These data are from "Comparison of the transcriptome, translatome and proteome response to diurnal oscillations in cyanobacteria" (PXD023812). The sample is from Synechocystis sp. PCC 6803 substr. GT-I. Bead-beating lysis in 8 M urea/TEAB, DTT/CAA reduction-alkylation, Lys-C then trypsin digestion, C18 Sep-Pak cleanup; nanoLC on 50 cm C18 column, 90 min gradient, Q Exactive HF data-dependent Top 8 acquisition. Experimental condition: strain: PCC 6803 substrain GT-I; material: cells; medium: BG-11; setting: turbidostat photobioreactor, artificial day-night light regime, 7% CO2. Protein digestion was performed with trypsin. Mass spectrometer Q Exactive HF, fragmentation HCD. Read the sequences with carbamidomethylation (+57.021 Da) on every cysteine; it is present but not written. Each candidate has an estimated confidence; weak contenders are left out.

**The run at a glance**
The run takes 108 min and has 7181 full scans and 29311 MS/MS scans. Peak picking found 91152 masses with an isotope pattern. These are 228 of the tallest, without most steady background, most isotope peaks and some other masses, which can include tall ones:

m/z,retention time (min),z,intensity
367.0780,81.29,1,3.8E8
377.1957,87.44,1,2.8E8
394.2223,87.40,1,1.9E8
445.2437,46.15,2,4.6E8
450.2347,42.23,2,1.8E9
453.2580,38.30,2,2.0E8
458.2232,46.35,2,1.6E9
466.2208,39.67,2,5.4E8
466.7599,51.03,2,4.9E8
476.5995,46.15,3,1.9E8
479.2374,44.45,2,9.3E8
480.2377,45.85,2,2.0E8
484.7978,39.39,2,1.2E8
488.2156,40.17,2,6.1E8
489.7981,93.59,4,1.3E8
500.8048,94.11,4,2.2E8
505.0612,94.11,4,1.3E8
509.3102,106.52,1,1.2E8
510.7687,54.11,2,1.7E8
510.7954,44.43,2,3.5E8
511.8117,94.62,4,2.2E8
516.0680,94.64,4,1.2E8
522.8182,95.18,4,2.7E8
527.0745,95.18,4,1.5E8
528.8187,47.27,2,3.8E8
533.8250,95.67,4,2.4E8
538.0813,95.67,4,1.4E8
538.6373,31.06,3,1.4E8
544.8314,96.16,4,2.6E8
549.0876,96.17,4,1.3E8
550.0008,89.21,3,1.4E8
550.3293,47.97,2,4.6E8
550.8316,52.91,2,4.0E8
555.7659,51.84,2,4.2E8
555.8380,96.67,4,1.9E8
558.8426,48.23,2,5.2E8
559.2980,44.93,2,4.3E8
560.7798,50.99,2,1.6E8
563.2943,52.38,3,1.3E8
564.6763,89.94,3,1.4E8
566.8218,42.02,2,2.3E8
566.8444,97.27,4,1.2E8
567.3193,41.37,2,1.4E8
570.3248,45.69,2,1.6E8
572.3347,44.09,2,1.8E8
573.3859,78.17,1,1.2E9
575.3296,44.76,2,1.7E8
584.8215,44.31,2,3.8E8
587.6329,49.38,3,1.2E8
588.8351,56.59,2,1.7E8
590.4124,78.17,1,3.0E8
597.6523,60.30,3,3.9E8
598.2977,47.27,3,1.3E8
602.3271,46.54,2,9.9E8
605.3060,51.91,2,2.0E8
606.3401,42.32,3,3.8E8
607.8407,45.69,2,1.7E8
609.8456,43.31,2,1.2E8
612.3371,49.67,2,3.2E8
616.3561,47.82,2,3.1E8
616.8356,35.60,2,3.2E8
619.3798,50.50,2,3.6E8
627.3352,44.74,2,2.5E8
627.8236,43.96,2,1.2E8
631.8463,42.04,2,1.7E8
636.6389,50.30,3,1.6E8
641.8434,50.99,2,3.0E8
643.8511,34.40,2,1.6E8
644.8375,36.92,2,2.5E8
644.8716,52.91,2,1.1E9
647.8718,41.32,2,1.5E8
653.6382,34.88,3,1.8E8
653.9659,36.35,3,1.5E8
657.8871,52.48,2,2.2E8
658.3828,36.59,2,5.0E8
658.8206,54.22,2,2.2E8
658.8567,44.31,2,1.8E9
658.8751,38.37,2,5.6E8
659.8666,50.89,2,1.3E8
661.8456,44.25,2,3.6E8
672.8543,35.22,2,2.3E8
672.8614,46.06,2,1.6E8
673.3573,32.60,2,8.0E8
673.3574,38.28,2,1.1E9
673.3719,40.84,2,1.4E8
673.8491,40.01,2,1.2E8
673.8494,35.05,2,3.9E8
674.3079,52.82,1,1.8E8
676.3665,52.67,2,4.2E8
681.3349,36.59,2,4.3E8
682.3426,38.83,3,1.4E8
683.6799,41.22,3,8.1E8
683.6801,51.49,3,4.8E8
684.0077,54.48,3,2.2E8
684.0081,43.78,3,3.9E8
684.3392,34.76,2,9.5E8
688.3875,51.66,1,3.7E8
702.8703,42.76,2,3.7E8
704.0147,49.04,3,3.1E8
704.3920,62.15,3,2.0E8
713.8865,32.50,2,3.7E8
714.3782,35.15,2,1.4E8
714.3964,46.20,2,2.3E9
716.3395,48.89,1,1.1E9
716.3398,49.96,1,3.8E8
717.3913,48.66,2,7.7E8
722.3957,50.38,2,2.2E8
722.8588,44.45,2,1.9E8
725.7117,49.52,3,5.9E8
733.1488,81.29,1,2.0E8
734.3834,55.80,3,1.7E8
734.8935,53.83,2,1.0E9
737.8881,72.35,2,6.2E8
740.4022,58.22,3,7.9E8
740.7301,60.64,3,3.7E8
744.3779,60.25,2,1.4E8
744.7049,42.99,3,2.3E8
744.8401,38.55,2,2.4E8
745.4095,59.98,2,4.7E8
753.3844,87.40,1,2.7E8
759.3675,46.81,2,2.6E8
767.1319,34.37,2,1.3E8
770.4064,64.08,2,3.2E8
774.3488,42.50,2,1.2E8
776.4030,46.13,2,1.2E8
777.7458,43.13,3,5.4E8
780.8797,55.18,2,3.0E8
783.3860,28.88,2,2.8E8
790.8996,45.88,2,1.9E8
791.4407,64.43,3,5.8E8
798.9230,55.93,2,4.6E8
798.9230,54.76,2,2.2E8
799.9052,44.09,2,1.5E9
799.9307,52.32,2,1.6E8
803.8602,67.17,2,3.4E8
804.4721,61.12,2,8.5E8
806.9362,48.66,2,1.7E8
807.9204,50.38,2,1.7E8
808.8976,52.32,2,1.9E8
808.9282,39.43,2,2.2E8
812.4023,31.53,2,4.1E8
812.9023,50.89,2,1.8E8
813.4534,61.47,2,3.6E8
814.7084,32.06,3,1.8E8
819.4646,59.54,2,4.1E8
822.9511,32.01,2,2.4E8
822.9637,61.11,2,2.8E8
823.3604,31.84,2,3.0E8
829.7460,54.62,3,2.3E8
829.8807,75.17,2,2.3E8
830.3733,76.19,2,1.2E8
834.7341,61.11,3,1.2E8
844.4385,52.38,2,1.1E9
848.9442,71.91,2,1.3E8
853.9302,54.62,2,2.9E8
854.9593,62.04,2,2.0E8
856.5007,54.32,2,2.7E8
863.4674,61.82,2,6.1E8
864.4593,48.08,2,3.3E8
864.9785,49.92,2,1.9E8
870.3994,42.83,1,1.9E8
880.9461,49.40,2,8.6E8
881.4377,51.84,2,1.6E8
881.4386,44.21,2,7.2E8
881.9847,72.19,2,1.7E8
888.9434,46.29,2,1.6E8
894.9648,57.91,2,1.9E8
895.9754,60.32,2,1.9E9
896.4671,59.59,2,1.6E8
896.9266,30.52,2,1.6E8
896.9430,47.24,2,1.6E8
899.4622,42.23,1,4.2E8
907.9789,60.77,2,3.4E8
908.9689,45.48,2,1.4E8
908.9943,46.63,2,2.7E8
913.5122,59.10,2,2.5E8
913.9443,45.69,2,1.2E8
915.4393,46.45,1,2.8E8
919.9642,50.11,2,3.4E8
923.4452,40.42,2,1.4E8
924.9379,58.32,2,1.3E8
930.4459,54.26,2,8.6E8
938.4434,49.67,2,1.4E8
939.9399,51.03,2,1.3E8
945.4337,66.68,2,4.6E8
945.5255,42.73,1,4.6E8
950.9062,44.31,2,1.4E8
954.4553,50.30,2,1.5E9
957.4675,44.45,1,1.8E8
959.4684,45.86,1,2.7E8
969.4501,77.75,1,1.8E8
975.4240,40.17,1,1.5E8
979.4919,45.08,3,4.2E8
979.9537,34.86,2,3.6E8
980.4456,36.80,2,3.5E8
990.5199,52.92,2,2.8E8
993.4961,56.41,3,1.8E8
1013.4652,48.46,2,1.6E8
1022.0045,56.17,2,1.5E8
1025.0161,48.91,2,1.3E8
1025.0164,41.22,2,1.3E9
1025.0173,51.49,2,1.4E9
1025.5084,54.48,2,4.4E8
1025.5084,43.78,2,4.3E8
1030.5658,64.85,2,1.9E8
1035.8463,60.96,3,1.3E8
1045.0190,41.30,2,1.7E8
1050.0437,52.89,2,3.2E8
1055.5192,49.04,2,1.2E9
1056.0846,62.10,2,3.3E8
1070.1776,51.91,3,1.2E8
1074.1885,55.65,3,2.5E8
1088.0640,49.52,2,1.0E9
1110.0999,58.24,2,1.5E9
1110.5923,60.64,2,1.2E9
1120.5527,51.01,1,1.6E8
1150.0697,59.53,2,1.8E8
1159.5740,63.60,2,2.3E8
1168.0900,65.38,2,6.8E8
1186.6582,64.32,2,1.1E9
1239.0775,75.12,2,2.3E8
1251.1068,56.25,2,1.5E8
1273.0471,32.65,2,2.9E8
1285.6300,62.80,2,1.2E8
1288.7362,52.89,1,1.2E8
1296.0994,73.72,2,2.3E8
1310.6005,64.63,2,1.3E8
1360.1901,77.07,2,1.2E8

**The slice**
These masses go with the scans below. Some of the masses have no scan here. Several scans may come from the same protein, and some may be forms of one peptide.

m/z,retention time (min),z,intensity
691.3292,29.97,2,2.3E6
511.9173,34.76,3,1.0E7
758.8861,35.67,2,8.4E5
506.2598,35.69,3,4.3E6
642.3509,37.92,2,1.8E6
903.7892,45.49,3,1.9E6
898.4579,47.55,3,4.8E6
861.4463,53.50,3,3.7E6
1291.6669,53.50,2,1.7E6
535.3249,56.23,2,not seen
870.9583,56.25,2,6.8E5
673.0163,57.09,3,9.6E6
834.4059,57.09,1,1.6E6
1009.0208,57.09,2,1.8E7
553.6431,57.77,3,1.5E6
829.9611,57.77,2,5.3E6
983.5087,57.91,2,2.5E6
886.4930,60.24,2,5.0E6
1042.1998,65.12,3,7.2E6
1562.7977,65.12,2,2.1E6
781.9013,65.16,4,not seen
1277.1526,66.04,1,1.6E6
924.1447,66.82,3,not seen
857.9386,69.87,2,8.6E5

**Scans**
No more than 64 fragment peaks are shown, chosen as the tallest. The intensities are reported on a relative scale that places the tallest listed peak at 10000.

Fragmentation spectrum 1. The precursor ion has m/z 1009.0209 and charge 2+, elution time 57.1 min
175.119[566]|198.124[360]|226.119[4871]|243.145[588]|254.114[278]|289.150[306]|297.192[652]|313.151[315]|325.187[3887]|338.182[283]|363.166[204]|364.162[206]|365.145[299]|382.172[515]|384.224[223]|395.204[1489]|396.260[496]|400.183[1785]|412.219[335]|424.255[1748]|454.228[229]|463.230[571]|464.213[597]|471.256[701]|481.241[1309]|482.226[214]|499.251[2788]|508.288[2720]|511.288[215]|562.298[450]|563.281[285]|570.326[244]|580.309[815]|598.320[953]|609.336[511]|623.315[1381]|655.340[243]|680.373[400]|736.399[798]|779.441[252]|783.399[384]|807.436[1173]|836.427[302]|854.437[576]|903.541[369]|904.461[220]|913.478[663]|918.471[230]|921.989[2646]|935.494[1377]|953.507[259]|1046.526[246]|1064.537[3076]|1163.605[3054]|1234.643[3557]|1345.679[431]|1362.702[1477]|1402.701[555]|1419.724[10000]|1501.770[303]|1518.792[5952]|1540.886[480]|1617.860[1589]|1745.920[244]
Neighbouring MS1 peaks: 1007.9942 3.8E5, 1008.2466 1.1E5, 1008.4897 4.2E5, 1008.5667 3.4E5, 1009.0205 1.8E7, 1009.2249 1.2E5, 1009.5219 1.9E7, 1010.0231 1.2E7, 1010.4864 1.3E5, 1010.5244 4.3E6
Fragment matches:
175.12: y1
198.12: internal PQ-28
226.12: internal PQ
254.11: b3-18
313.15: internal SPQ
325.19: internal PQV
338.18: y2
382.17: b4-18
384.22: internal QVVG
395.20: y3
400.18: b4
412.22: internal SPQV
424.26: internal PQVV
471.26: a5
481.24: b5-18
482.23: b5-17
499.25: b5
508.29: y4
570.33: a6
580.31: b6-18
598.32: b6
609.34: internal PQVVGQ
623.32: y5
655.34: b7
736.40: y6
783.40: b8
807.44: y7
836.43: b9-18
854.44: b9
913.48: y17-17(2+)
918.47: y8-17
921.99: y17(2+)
935.49: y8
953.51: b10
1046.53: y9-18
1064.54: y9
1163.61: y10
1234.64: y11
1345.68: y12-17
1362.70: y12
1402.70: y13-17
1419.72: y13
1501.77: y14-17
1518.79: y14
1617.86: y15
1745.92: y16
Match: SSPQVVGQAVEQALDLGYR (confidence 99%)

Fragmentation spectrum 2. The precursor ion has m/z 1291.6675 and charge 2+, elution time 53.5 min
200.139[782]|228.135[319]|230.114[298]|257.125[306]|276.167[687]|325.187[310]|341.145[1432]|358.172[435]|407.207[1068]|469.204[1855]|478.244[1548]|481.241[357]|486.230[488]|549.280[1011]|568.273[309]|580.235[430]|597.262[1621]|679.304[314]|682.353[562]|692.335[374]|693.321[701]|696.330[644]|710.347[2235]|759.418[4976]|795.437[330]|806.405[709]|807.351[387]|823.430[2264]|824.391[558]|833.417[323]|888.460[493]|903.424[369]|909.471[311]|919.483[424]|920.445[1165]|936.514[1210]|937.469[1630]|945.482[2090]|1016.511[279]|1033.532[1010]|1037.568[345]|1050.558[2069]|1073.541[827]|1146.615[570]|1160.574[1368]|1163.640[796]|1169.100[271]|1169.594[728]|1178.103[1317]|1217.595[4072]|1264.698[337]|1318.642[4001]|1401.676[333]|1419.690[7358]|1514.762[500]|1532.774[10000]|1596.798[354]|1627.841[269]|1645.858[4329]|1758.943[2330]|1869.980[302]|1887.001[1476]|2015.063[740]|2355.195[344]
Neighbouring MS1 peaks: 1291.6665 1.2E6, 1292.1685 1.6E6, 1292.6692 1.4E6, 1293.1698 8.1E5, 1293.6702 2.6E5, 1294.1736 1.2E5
Fragment matches:
200.14: a2
228.14: b2
257.13: internal QQ
276.17: y2
325.19: b3
341.15: internal PDQ
407.21: y3
469.20: internal PDQQ
478.24: y4
549.28: y5
568.27: b5
597.26: internal PDQQQ
679.30: b6-17
696.33: b6
710.35: y14(2+)
759.42: y7
823.43: y16(2+)
824.39: b7
888.46: y8
920.45: b8-17
937.47: b8
945.48: y9
1033.53: b9-17
1050.56: b9
1073.54: y10
1146.62: b10-17
1160.57: y11
1163.64: b10
1169.10: y22-18(2+)
1169.59: y22-17(2+)
1178.10: y22(2+)
1217.60: y12
1264.70: b11
1318.64: y13
1401.68: y14-18
1419.69: y14
1514.76: y15-18
1532.77: y15
1627.84: y16-18
1645.86: y16
1758.94: y17
1869.98: y18-17
1887.00: y18
2015.06: y19
2355.20: y22
Match: NLPDQQQLILTTGSQGEPLAAMTR (confidence 99%)

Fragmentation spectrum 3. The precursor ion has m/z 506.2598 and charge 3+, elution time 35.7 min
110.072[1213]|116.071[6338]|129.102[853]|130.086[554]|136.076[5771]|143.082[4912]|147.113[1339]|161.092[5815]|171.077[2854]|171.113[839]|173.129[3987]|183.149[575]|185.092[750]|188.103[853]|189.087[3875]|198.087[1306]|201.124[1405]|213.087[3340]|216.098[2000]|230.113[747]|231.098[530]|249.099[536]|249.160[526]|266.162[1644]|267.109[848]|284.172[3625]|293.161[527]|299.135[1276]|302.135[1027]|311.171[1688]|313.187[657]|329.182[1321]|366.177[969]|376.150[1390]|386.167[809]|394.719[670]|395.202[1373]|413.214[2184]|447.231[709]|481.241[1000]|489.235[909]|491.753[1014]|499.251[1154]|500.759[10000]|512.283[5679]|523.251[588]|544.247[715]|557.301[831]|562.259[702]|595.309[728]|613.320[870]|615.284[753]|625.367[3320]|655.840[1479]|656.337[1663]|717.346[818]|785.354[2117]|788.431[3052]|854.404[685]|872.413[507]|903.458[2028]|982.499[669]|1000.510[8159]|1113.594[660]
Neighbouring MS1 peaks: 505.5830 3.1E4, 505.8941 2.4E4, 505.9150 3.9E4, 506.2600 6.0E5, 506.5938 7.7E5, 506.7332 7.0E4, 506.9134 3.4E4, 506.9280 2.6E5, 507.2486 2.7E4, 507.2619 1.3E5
Fragment matches:
110.07: Imm-H
129.10: y1-18
130.09: y1-17
136.08: Imm-Y
147.11: y1
161.09: a2
171.08: b2-18
173.13: internal SL-28
185.09: internal PD-28
188.10: internal QS-28
189.09: b2
198.09: internal QS-18
201.12: internal SL
213.09: internal PD
216.10: internal QS
230.11: internal TQ
249.10: internal EH-18
266.16: y2-18
267.11: internal EH
284.17: y2
299.14: b3-18
311.17: internal QSL-18
313.19: y5(2+)
329.18: internal QSL
366.18: internal VEH
376.15: internal PDY
386.17: b4-18
394.72: y6(2+)
395.20: y3-18
413.21: y3
489.24: internal LPDY
491.75: y8-18(2+)
499.25: b5-18
500.76: y8(2+)
512.28: y4
557.30: y9(2+)
625.37: y5
655.84: y11-18(2+)
656.34: y11-17(2+)
717.35: internal PDYLVE
788.43: y6
903.46: y7
982.50: y8-18
1000.51: y8
1113.59: y9
Match: STQSLPDYLVEHK (confidence 99%)

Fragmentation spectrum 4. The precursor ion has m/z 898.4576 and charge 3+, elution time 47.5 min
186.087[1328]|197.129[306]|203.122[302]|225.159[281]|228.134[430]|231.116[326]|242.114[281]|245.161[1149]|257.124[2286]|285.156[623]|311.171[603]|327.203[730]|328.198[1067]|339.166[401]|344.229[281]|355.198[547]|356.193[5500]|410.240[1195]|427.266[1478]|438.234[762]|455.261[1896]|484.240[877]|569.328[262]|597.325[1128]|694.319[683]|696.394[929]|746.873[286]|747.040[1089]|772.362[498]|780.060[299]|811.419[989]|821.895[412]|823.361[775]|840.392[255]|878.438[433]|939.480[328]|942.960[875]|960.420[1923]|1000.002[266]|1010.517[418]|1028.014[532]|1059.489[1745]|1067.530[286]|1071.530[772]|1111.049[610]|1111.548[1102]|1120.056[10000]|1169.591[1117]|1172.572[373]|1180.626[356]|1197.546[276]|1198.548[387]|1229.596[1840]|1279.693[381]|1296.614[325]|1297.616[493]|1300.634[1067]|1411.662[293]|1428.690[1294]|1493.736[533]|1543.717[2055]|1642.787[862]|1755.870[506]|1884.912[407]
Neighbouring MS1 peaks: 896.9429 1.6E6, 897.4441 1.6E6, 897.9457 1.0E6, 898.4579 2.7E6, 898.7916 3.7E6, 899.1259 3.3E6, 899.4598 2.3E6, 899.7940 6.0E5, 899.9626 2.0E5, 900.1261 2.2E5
Fragment matches:
186.09: internal GQ
197.13: internal VP
228.13: b3
242.11: internal PSG
257.12: internal AGQ
285.16: internal GQV
328.20: a4
339.17: b4-17
355.20: internal PSGI
356.19: b4
427.27: a5
438.23: b5-17
455.26: b5
484.24: internal PSGIE
597.33: internal PSGIEL
694.32: y6
772.36: y14(2+)
821.90: y15(2+)
823.36: y7
878.44: y16(2+)
942.96: y17(2+)
960.42: y8
1028.01: y19(2+)
1059.49: y9
1071.53: y20(2+)
1111.05: y21-18(2+)
1111.55: y21-17(2+)
1120.06: y21(2+)
1169.59: y22(2+)
1172.57: y10
1229.60: y11
1300.63: y12
1411.66: y13-17
1428.69: y13
1543.72: y14
1642.79: y15
1755.87: y16
1884.91: y17
Match: VAGQVPSGIELVDQAGIVHESTMAER (confidence 99%)

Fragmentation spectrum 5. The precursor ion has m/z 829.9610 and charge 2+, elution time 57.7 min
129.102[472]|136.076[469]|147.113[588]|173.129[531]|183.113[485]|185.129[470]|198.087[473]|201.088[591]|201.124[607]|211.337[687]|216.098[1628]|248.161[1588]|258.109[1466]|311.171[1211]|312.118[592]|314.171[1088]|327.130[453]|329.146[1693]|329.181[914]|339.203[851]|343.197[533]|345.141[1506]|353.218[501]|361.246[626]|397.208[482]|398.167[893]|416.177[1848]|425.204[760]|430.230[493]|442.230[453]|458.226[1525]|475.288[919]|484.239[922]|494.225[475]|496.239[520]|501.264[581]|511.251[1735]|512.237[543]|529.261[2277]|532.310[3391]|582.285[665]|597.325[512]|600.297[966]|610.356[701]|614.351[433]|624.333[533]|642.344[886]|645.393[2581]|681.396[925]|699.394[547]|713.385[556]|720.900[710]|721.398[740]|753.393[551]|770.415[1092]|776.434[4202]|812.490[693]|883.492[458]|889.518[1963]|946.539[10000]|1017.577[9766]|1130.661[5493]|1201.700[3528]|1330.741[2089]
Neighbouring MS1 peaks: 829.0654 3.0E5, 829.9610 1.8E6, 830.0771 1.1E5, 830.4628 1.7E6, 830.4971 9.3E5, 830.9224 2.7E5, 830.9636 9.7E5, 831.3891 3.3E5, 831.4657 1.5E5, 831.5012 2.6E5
Fragment matches:
129.10: y1-18
147.11: y1
173.13: a2
183.11: b2-18
185.13: internal AL
198.09: internal SQ-18
201.09: internal EA
201.12: b2
216.10: internal SQ
248.16: y2
258.11: internal QE
311.17: b3-18
314.17: internal EAL
327.13: internal SQE-18
329.15: internal QEA
329.18: b3
345.14: internal SQE
361.25: y3
416.18: internal SQEA
430.23: a4
442.23: internal QEAL
458.23: b4
475.29: y4
501.26: a5
511.25: b5-18
512.24: b5-17
529.26: b5
532.31: y5
614.35: a6
624.33: b6-18
642.34: b6
645.39: y6
713.39: b7
720.90: y14-18(2+)
721.40: y14-18(2+) M+1
776.43: y7
883.49: b9
889.52: y8
946.54: y9
1017.58: y10
1130.66: y11
1201.70: y12
1330.74: y13
Match: LSQEALAGIMLGNITK (confidence 99%)

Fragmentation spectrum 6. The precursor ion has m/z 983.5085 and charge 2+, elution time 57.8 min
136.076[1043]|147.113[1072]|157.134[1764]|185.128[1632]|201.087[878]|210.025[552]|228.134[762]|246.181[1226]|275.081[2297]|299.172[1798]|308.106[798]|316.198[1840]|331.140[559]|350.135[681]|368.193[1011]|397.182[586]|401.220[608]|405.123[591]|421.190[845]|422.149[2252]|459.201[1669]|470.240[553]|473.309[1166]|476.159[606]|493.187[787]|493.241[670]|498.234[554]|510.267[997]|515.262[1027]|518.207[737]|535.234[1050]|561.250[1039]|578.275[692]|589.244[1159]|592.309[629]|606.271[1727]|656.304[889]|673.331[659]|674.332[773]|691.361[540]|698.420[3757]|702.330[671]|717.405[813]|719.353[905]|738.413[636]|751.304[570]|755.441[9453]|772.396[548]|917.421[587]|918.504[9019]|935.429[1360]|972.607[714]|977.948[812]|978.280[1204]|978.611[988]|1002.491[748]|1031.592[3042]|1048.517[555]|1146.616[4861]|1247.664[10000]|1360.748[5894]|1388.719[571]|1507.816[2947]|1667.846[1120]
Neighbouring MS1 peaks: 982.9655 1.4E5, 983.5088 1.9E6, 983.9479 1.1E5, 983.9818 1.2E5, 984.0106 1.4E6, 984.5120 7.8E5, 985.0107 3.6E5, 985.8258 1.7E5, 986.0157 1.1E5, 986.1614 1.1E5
Fragment matches:
136.08: Imm-Y
147.11: y1
157.13: a2
185.13: b2
228.13: internal LN
246.18: y2
275.08: internal NC
299.17: b3
308.11: internal CF
397.18: internal GPQN
421.19: internal CFL
422.15: internal NCF
459.20: b4
473.31: y4
535.23: internal LNCF
578.28: a5
589.24: b5-17
606.27: b5
691.36: a6
698.42: y6
702.33: b6-17
719.35: b6
738.41: y7-17
755.44: y7
917.42: b8-18
918.50: y8
935.43: b8
1031.59: y9
1048.52: b9
1146.62: y10
1247.66: y11
1360.75: y12
1507.82: y13
1667.85: y14
Match: ALNCFLTDIYGPQNIVK (confidence 99%)

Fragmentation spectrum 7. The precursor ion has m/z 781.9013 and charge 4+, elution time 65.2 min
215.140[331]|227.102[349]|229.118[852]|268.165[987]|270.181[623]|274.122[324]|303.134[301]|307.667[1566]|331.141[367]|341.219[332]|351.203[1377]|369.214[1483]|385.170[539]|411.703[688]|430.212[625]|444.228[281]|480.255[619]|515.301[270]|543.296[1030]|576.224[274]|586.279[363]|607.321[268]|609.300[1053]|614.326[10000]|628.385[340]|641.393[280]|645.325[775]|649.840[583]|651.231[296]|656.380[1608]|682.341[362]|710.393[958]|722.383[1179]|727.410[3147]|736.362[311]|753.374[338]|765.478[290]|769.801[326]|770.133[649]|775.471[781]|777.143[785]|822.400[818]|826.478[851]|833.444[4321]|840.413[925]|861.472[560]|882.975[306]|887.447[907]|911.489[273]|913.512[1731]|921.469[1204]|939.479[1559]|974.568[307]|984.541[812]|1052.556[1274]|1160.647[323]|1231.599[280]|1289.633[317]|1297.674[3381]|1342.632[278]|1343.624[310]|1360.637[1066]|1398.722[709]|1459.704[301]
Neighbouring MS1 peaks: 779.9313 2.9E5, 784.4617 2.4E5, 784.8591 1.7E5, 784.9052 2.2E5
Fragment matches:
215.14: internal IT
229.12: internal EV
268.17: internal PGI
270.18: b3
274.12: internal LC
307.67: y5(2+)
369.21: internal PGIT
385.17: internal PSEA
430.21: b4
515.30: a5
543.30: b5
614.33: y5
628.39: a6
656.38: b6
727.41: y6
826.48: y7
833.44: y16(2+)
882.98: y17(2+)
913.51: y8
984.54: y9
1231.60: b12
1297.67: y12
1342.63: b13-18
1343.62: b13-17
1360.64: b13
1398.72: y13
1459.70: b14
Match: GVLCLLSDSTNAEVPGITPSEASVIPNLDR (confidence 90%)

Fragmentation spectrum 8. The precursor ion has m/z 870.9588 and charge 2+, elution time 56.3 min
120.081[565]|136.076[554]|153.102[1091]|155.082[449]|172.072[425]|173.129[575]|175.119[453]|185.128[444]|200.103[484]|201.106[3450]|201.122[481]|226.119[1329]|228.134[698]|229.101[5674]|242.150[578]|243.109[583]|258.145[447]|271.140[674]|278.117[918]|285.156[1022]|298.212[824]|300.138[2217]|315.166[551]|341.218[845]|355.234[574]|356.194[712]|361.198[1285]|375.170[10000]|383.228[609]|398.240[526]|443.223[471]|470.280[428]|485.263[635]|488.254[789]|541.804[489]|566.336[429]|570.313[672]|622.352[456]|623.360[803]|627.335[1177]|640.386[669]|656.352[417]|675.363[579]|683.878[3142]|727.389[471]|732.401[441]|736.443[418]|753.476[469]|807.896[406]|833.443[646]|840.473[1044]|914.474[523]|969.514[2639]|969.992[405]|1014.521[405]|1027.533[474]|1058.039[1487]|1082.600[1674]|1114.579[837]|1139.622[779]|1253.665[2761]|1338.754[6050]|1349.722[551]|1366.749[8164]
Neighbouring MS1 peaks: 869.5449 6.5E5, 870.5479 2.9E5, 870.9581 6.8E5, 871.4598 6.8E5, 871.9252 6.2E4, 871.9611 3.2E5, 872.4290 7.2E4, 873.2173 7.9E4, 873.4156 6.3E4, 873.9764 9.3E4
Fragment matches:
120.08: Imm-F
172.07: internal GN
185.13: internal AL
201.11: internal PM-28
228.13: internal NL
229.10: internal PM
278.12: y3
285.16: internal IGN
300.14: internal PMA
361.20: b3
375.17: y4
383.23: internal PTAL
398.24: internal IGNL
485.26: b9(2+)
488.25: y5
541.80: b10(2+)
570.31: b11(2+)
627.34: b12(2+)
656.35: b6
675.36: b13-17(2+)
683.88: b13(2+)
727.39: b7
732.40: b14(2+)
833.44: b16(2+)
840.47: b8
969.51: b9
1014.52: y10
1082.60: b10
1139.62: b11
1253.67: b12
1338.75: a13
1349.72: b13-17
1366.75: b13
Match: GFRPPTALEIGNLPMAG (confidence 99%)

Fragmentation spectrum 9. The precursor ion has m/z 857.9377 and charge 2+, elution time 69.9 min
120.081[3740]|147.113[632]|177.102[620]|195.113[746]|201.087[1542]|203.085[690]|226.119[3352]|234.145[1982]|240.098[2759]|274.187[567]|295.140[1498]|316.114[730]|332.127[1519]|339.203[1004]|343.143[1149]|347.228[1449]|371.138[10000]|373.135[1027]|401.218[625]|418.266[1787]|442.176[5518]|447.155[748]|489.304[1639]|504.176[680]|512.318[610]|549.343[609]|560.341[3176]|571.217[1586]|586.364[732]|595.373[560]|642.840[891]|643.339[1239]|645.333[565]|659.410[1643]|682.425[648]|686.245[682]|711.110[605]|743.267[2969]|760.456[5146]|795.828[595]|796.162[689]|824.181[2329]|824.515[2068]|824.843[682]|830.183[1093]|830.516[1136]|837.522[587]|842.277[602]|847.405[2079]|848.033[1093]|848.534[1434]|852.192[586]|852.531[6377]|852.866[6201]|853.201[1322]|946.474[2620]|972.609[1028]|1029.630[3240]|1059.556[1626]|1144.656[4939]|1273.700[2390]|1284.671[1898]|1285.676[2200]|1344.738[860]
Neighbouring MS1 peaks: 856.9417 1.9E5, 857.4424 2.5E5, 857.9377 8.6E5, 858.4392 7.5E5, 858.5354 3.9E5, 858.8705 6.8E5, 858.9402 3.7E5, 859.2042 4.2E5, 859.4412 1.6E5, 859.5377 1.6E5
Fragment matches:
147.11: y1
201.09: internal AE
203.09: internal MA
234.15: y2
240.10: b2
316.11: internal AED
332.13: internal MAE
343.14: a3
347.23: y3
371.14: b3
373.14: internal AEDG
418.27: y4
442.18: b4
447.16: internal MAED
489.30: y5
560.34: y6
571.22: b5
659.41: y7
686.25: b6
743.27: b7
760.46: y8
972.61: y10
1029.63: y11
1144.66: y12
1273.70: y13
1344.74: y14
Match: (-17.03)-QQMAEDGLVTVAAALSK (confidence 99%)

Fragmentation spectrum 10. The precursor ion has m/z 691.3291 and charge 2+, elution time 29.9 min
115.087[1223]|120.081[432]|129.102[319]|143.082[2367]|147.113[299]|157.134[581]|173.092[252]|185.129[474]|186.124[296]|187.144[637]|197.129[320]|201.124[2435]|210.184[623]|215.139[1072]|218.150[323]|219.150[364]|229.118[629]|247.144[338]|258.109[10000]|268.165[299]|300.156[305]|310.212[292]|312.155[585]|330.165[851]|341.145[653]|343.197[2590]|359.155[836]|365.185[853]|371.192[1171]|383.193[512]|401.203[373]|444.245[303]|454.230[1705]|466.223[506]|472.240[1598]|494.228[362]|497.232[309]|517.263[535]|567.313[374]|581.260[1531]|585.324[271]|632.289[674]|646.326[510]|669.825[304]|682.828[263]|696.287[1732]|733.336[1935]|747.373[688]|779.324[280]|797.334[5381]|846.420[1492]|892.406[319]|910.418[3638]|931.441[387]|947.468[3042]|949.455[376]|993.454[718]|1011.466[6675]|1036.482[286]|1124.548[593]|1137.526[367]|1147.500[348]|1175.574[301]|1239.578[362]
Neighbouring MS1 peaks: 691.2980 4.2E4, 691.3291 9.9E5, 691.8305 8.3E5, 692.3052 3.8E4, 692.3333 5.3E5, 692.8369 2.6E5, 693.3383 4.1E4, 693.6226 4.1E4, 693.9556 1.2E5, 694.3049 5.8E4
Fragment matches:
115.09: a2
129.10: y1-18
143.08: b2
147.11: y1
187.14: internal IT-28
197.13: internal IT-18
201.12: y2-17
215.14: internal IT
218.15: y2
229.12: internal DI
258.11: b3
300.16: internal ADI
312.16: internal DIT-18
330.17: internal DIT
343.20: a4
365.19: y3
371.19: b4
401.20: internal ADIT
444.25: a5
454.23: b5-18
472.24: b5
494.23: y4
497.23: y9-18(2+)
517.26: y5-64
567.31: b6-18
581.26: y5
585.32: b6
632.29: y6-64
696.29: y6
733.34: y7-64
779.32: y7-18
797.33: y7
846.42: y8-64
892.41: y8-18
910.42: y8
947.47: y9-64
993.45: y9-18
1011.47: y9
1124.55: y10
1175.57: y11-64
1239.58: y11
Match: AADITLTDSEM(+15.99)AK (confidence 99%)

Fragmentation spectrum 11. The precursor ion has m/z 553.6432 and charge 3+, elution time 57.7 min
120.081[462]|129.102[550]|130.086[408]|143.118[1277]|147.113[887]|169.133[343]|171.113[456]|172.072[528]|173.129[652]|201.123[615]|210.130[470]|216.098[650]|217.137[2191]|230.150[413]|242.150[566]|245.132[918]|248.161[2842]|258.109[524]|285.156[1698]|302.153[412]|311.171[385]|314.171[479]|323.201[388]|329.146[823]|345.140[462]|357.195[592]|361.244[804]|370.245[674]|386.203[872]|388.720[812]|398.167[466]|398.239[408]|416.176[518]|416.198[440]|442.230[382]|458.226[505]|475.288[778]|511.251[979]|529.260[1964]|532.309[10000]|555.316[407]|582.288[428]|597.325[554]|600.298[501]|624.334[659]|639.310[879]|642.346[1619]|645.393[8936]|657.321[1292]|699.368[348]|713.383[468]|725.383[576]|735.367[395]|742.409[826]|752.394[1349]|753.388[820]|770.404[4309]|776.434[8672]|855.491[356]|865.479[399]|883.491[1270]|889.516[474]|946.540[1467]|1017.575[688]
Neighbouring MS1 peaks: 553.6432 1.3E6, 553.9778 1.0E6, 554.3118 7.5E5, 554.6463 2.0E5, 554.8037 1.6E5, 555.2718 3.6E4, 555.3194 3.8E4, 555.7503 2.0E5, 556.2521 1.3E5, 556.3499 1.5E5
The same neutral mass as scan 5, in a different charge state and at about the same time. The peaks in common include that scan's y3, y4, y5, y6, y7, y8, y9 and y10.
Fragment matches:
129.10: y1-18
130.09: y1-17
143.12: internal GI-28
147.11: y1
171.11: internal GI
172.07: internal GN
173.13: a2
201.12: b2
216.10: internal SQ
217.14: internal IM-28
230.15: y2-18
242.15: internal LAG
245.13: internal IM
248.16: y2
258.11: internal QE
285.16: internal LGN
302.15: internal GIM
311.17: b3-18
314.17: internal EAL
323.20: y6(2+)
329.15: internal QEA
345.14: internal SQE
361.24: y3
386.20: internal GNIT
388.72: y7(2+)
398.24: internal LGNI
416.18: internal SQEA
416.20: internal MLGN
442.23: internal QEAL
458.23: b4
475.29: y4
511.25: b5-18
529.26: b5
532.31: y5
624.33: b6-18
642.35: b6
645.39: y6
713.38: b7
742.41: a8
752.39: b8-18
770.40: b8
776.43: y7
855.49: a9
865.48: b9-18
883.49: b9
889.52: y8
946.54: y9
1017.58: y10
Match: LSQEALAGIMLGNITK (confidence 99%)

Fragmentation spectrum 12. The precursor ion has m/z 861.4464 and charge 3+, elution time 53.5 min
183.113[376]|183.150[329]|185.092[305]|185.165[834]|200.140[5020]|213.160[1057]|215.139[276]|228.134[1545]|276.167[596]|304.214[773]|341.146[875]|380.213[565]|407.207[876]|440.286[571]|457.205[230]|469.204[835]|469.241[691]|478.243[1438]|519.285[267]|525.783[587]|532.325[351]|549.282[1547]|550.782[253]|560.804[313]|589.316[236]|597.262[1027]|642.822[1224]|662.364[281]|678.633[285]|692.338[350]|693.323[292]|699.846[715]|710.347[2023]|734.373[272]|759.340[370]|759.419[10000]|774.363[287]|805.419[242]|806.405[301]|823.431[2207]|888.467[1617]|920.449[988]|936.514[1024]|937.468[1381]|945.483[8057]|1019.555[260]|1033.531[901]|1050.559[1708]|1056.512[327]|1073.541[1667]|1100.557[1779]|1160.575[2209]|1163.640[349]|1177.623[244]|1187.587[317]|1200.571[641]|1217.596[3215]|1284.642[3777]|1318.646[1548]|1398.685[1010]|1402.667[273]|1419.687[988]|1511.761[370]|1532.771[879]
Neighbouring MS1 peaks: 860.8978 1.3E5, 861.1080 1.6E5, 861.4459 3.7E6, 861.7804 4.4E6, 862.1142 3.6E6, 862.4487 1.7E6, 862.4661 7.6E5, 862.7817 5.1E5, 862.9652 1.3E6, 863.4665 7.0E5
The same neutral mass as scan 2, in a different charge state and at about the same time. Shared peaks include that scan's y10, y11, y12, y13, y14, y14(2+), y15 and y16(2+).
Fragment matches:
200.14: a2
215.14: internal LT
228.13: b2
276.17: y2
341.15: internal PDQ
380.21: y7(2+)
407.21: y3
469.20: internal PDQQ
478.24: y4
549.28: y5
597.26: internal PDQQQ
662.36: y6
710.35: y14(2+)
759.42: y7
823.43: y16(2+)
888.47: y8
920.45: b8-17
937.47: b8
945.48: y9
1033.53: b9-17
1050.56: b9
1056.51: y10-17
1073.54: y10
1160.58: y11
1163.64: b10
1200.57: y12-17
1217.60: y12
1318.65: y13
1402.67: y14-17
1419.69: y14
1532.77: y15
Match: NLPDQQQLILTTGSQGEPLAAMTR (confidence 99%)

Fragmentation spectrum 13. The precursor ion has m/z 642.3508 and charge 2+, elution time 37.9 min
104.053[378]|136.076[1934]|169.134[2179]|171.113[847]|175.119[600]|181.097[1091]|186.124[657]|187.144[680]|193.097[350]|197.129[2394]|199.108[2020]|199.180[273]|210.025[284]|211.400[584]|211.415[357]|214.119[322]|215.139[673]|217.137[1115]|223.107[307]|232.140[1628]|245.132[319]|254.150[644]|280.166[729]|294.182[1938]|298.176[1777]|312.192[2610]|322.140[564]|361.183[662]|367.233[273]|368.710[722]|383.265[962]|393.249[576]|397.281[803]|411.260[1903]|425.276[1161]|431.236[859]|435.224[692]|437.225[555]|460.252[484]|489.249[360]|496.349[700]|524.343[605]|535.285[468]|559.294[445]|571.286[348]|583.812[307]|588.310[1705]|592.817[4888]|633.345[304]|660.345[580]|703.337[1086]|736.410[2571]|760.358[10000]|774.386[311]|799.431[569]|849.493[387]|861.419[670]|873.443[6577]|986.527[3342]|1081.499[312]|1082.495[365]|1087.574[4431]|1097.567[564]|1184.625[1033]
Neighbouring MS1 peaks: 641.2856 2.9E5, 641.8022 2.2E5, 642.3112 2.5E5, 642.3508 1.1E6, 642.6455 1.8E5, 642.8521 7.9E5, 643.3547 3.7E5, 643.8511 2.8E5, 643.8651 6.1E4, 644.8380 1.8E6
Fragment matches:
169.13: a2
171.11: internal IG
175.12: y1
181.10: internal PT-18
187.14: internal TL-28
197.13: b2
199.11: internal PT
215.14: internal TL
232.14: y2
280.17: b3-18
294.18: internal PTL-18
298.18: b3
312.19: internal PTL
361.18: y3
383.27: a4
393.25: b4-18
411.26: b4
425.28: internal PTLI
437.23: y8(2+)
460.25: y4
496.35: a5
524.34: b5
535.29: y10-18(2+)
571.29: y5-17
583.81: y11-18(2+)
588.31: y5
592.82: y11(2+)
633.35: parent-18(2+)
703.34: y6
760.36: y7
873.44: y8
986.53: y9
1087.57: y10
1184.63: y11
Match: VPTLIGDQVEGR (confidence 99%)
Probably mixed in: ISAYLPPGGPGVR [z=2] - b4 435.22, y8 736.41, b8 799.43, y9 849.49

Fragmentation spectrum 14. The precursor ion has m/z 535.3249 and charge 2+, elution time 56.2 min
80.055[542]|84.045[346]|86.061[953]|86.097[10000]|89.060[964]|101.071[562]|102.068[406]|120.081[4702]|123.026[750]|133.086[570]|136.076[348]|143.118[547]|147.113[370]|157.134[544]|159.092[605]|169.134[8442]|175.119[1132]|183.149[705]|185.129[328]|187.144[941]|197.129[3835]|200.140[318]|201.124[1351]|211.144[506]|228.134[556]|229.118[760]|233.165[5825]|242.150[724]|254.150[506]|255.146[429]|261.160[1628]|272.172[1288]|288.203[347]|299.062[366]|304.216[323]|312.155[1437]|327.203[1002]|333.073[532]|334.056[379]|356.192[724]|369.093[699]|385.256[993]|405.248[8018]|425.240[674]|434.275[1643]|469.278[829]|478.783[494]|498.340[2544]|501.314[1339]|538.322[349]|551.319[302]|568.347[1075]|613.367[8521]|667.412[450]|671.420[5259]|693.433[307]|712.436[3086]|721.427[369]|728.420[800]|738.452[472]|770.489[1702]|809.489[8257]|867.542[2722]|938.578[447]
Fragment matches:
86.10: Imm-L/I
120.08: Imm-F
169.13: internal PV-28
175.12: y1
183.15: internal IP-28
197.13: internal PV
201.12: internal DI-28
211.14: internal IP
229.12: internal DI
233.17: a2
255.15: y2-17
261.16: b2
272.17: y2
312.16: internal PVD
385.26: y3
405.25: y7(2+)
425.24: internal PVDI
478.78: y8(2+)
498.34: y4
538.32: internal PVDII
613.37: y5
712.44: y6
809.49: y7
Match: IFPVDIIPR (confidence 99%)

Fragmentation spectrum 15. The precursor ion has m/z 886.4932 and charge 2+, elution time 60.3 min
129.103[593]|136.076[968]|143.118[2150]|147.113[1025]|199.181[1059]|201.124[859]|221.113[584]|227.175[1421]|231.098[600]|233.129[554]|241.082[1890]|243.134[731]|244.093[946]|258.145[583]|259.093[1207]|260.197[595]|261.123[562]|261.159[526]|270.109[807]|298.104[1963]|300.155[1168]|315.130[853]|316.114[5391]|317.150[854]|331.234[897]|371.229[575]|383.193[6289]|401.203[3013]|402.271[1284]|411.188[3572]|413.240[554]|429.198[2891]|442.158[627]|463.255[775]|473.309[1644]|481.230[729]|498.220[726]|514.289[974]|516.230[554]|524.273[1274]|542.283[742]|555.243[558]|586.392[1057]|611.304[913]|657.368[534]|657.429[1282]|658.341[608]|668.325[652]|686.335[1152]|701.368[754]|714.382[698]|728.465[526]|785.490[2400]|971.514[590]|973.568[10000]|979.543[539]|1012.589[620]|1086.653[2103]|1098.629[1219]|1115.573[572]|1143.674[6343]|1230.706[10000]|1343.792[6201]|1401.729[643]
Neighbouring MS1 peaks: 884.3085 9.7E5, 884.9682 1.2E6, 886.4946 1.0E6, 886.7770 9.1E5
Fragment matches:
129.10: y1-18
147.11: y1
199.18: internal IL-28
201.12: internal LS
227.18: internal IL
231.10: a2
241.08: b2-18
258.15: internal LSG
259.09: b2
260.20: y2
298.10: b3-18
300.16: internal EGI
316.11: b3
331.23: y3
371.23: internal GILS
401.20: a4
402.27: y4
411.19: b4-18
413.24: internal EGIL
429.20: b4
473.31: y5
514.29: a5
524.27: b5-18
542.28: b5
586.39: y6
611.30: b6-18
657.43: y7
658.34: a7
668.33: b7-18
686.34: b7
728.47: y8
785.49: y9
973.57: y11
1086.65: y12
1143.67: y13
1230.71: y14
1343.79: y15
Match: EEGILSGISTGAALAAAIK (confidence 99%)

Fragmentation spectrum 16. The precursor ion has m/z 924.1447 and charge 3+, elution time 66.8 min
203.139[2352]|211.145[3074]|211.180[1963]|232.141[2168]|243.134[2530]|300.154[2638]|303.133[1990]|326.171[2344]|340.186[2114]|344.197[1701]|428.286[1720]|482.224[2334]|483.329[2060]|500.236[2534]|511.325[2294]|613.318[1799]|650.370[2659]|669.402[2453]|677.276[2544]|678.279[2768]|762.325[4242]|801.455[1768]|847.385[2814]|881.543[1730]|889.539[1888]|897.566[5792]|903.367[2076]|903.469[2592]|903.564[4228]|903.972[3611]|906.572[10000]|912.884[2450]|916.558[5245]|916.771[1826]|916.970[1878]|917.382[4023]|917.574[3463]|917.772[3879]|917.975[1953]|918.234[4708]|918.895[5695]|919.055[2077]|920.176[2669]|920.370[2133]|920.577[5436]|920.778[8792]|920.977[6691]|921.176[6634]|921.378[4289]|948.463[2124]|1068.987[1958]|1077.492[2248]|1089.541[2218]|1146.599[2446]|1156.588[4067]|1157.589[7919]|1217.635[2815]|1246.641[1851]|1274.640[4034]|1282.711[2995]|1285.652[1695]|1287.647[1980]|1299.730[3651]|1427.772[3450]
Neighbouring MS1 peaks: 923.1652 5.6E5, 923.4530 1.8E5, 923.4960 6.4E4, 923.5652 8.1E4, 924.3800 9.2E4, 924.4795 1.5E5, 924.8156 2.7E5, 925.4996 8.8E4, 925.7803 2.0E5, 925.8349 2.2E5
Fragment matches:
483.33: y4-18
650.37: y11(2+)
1282.71: y11-17
1299.73: y11
Match: VPACALANLTDSQEPQM(+15.99)LVVDLLQK isolated at M+1 (confidence 50%) / another sequence or form (confidence 50%)

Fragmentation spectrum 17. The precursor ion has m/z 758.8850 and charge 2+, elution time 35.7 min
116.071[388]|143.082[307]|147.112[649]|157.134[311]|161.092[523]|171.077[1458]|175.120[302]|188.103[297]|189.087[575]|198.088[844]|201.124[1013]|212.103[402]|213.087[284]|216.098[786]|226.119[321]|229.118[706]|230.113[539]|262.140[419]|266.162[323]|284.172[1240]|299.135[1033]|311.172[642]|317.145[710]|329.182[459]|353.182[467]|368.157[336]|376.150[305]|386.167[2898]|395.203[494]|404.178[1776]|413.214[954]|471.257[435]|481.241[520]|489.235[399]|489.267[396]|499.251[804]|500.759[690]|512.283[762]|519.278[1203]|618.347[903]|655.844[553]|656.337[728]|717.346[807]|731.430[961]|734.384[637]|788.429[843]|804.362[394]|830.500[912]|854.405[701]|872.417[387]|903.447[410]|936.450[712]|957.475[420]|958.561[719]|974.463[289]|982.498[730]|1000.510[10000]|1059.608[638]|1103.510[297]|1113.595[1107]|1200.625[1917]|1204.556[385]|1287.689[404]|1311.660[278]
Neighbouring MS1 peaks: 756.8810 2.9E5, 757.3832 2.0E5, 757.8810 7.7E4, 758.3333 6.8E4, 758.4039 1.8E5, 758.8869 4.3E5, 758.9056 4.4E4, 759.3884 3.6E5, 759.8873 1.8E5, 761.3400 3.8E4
The same neutral mass as scan 3, in a different charge state and at about the same time. The peaks in common include scan 3's y1, y2, y3, y4, y6, y8, y8(2+) and y9.
Fragment matches:
147.11: y1
161.09: a2
171.08: b2-18
188.10: internal QS-28
189.09: b2
198.09: internal QS-18
201.12: internal SL
212.10: internal TQ-18
213.09: internal PD
216.10: internal QS
229.12: internal VE
230.11: internal TQ
266.16: y2-18
284.17: y2
299.14: b3-18
311.17: internal QSL-18
317.15: b3
329.18: internal QSL
376.15: internal PDY
386.17: b4-18
395.20: y3-18
404.18: b4
413.21: y3
489.24: internal LPDY
499.25: b5-18
500.76: y8(2+)
512.28: y4
655.84: y11-18(2+)
656.34: y11-17(2+)
717.35: internal PDYLVE
788.43: y6
982.50: y8-18
1000.51: y8
1113.60: y9
1200.63: y10
1311.66: y11-17
Match: STQSLPDYLVEHK (confidence 99%)

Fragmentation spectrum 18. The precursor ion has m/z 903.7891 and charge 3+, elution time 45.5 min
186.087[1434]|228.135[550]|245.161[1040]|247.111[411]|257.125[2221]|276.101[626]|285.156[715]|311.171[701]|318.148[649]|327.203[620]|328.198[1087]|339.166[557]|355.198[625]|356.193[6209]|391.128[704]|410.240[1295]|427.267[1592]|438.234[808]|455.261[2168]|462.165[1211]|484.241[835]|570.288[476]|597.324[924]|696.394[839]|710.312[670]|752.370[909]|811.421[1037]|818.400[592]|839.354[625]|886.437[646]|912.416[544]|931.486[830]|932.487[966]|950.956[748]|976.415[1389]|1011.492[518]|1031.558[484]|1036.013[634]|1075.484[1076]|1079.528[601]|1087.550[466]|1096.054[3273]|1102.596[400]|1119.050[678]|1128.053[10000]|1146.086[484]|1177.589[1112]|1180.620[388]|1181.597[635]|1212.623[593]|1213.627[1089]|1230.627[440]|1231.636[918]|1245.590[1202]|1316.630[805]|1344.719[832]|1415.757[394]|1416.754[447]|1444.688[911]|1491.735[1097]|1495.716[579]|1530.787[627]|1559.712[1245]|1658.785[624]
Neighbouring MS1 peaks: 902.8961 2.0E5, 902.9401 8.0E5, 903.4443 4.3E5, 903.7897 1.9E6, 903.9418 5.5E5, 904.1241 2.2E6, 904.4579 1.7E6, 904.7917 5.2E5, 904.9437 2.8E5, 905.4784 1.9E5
Compared with scan 4, the neutral mass is about 15.99 Da heavier. The peaks in common include scan 4's b3, b4 and b5. Moved by the same mass: that scan's y6 to 710.31, y7 to 839.35, y8 to 976.42, y9 to 1075.48, y11 to 1245.59.
Fragment matches:
186.09: internal GQ
228.14: b3
257.13: internal AGQ
285.16: internal GQV
328.20: a4
339.17: b4-17
355.20: internal PSGI
356.19: b4
427.27: a5
438.23: b5-17
455.26: b5
484.24: internal PSGIE
597.32: internal PSGIEL
710.31: y6
839.35: y7
886.44: y16(2+)
912.42: y8-64
950.96: y17(2+)
976.42: y8
1011.49: y9-64
1036.01: y19(2+)
1075.48: y9
1079.53: y20(2+)
1096.05: y21-64(2+)
1119.05: y21-18(2+)
1128.05: y21(2+)
1177.59: y22(2+)
1181.60: y11-64
1245.59: y11
1316.63: y12
1444.69: y13
1495.72: y14-64
1559.71: y14
1658.79: y15
Match: VAGQVPSGIELVDQAGIVHESTM(+15.99)AER (confidence 99%)

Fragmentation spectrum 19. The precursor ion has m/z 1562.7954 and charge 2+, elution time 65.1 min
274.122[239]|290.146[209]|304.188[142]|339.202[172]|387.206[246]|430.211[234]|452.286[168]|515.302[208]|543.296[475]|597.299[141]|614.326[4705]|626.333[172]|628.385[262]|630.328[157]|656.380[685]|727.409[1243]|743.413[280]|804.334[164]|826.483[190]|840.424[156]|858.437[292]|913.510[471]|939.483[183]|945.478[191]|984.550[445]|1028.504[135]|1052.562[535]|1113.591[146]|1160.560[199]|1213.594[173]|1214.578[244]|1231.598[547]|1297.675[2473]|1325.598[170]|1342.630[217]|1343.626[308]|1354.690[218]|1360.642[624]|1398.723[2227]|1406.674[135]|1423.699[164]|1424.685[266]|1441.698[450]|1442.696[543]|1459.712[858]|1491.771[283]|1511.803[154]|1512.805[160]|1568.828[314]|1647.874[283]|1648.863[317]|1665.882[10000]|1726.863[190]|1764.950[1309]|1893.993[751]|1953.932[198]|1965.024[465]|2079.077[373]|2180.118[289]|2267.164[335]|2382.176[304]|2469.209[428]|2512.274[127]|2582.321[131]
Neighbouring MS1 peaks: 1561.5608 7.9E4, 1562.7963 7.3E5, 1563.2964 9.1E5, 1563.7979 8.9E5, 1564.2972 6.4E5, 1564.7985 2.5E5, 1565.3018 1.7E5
Same neutral mass as scan 7, in a different charge state and at about the same time. The peaks in common include that scan's b14, y5, y6, y7, y8, y9, y12 and y13.
Fragment matches:
274.12: internal LC
290.15: y2
387.21: internal LCL
430.21: b4
515.30: a5
543.30: b5
597.30: y5-17
614.33: y5
628.39: a6
656.38: b6
727.41: y6
743.41: b7
826.48: y7
840.42: b8-18
858.44: b8
913.51: y8
945.48: b9
984.55: y9
1028.50: b10-18
1113.59: y10
1160.56: b11
1213.59: b12-18
1214.58: b12-17
1231.60: b12
1297.68: y12
1342.63: b13-18
1343.63: b13-17
1360.64: b13
1398.72: y13
1441.70: b14-18
1442.70: b14-17
1459.71: b14
1511.80: y14
1512.81: y14 M+1
1568.83: y15
1647.87: y16-18
1648.86: y16-17
1665.88: y16
1726.86: b17
1764.95: y17
1893.99: y18
1965.02: y19
2079.08: y20
2180.12: y21
2267.16: y22
2382.18: y23
2469.21: y24
Match: GVLCLLSDSTNAEVPGITPSEASVIPNLDR (confidence 99%)

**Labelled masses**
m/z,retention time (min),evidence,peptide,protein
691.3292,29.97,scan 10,AADITLTDSEM(+15.99)AK,slr0942
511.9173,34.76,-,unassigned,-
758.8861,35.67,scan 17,STQSLPDYLVEHK,carA
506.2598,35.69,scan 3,STQSLPDYLVEHK,carA
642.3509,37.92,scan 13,VPTLIGDQVEGR,sll0335
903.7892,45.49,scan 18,VAGQVPSGIELVDQAGIVHESTM(+15.99)AER,rnj
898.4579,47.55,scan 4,VAGQVPSGIELVDQAGIVHESTMAER,rnj
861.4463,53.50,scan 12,NLPDQQQLILTTGSQGEPLAAMTR,rnj
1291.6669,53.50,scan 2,NLPDQQQLILTTGSQGEPLAAMTR,rnj
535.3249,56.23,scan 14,IFPVDIIPR,sll0335
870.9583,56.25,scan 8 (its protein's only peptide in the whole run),GFRPPTALEIGNLPMAG,Slr0351 protein (Q57456) (rests on one peptide)
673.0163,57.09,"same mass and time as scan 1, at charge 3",SSPQVVGQAVEQALDLGYR,slr0942
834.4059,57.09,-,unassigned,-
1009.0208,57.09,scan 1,SSPQVVGQAVEQALDLGYR,slr0942
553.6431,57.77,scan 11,LSQEALAGIMLGNITK,pstS
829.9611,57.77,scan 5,LSQEALAGIMLGNITK,pstS
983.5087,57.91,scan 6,ALNCFLTDIYGPQNIVK,sll0335
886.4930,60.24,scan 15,EEGILSGISTGAALAAAIK,cysK
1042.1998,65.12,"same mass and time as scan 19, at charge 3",GVLCLLSDSTNAEVPGITPSEASVIPNLDR,rnj
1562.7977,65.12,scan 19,GVLCLLSDSTNAEVPGITPSEASVIPNLDR,rnj
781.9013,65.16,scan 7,GVLCLLSDSTNAEVPGITPSEASVIPNLDR,rnj
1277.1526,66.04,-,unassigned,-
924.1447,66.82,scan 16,VPACALANLTDSQEPQM(+15.99)LVVDLLQK isolated at M+1 (only a guess),"Helicase of the snf2/rad54 family (P74552), if the peptide is right"
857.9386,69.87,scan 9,(-17.03)-QQMAEDGLVTVAAALSK,rnj

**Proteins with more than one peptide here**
- Scans 1 and 10: 2 peptides of Aldo/keto reductase slr0942 (slr0942, P74308). These scans cover residues 31-49 and 283-295 of its 327 residues.
- Scans 2, 4, 7, 9, 12, 18 and 19: 4 peptides of Ribonuclease J (rnj, P54123). These scans cover residues 192-221, 291-314 and 435-477 of its 640 residues.
- Scans 6, 13 and 14: 3 peptides of Uncharacterized protein sll0335 (sll0335, Q55587). These scans cover residues 71-79, 99-115 and 417-428 of its 481 residues.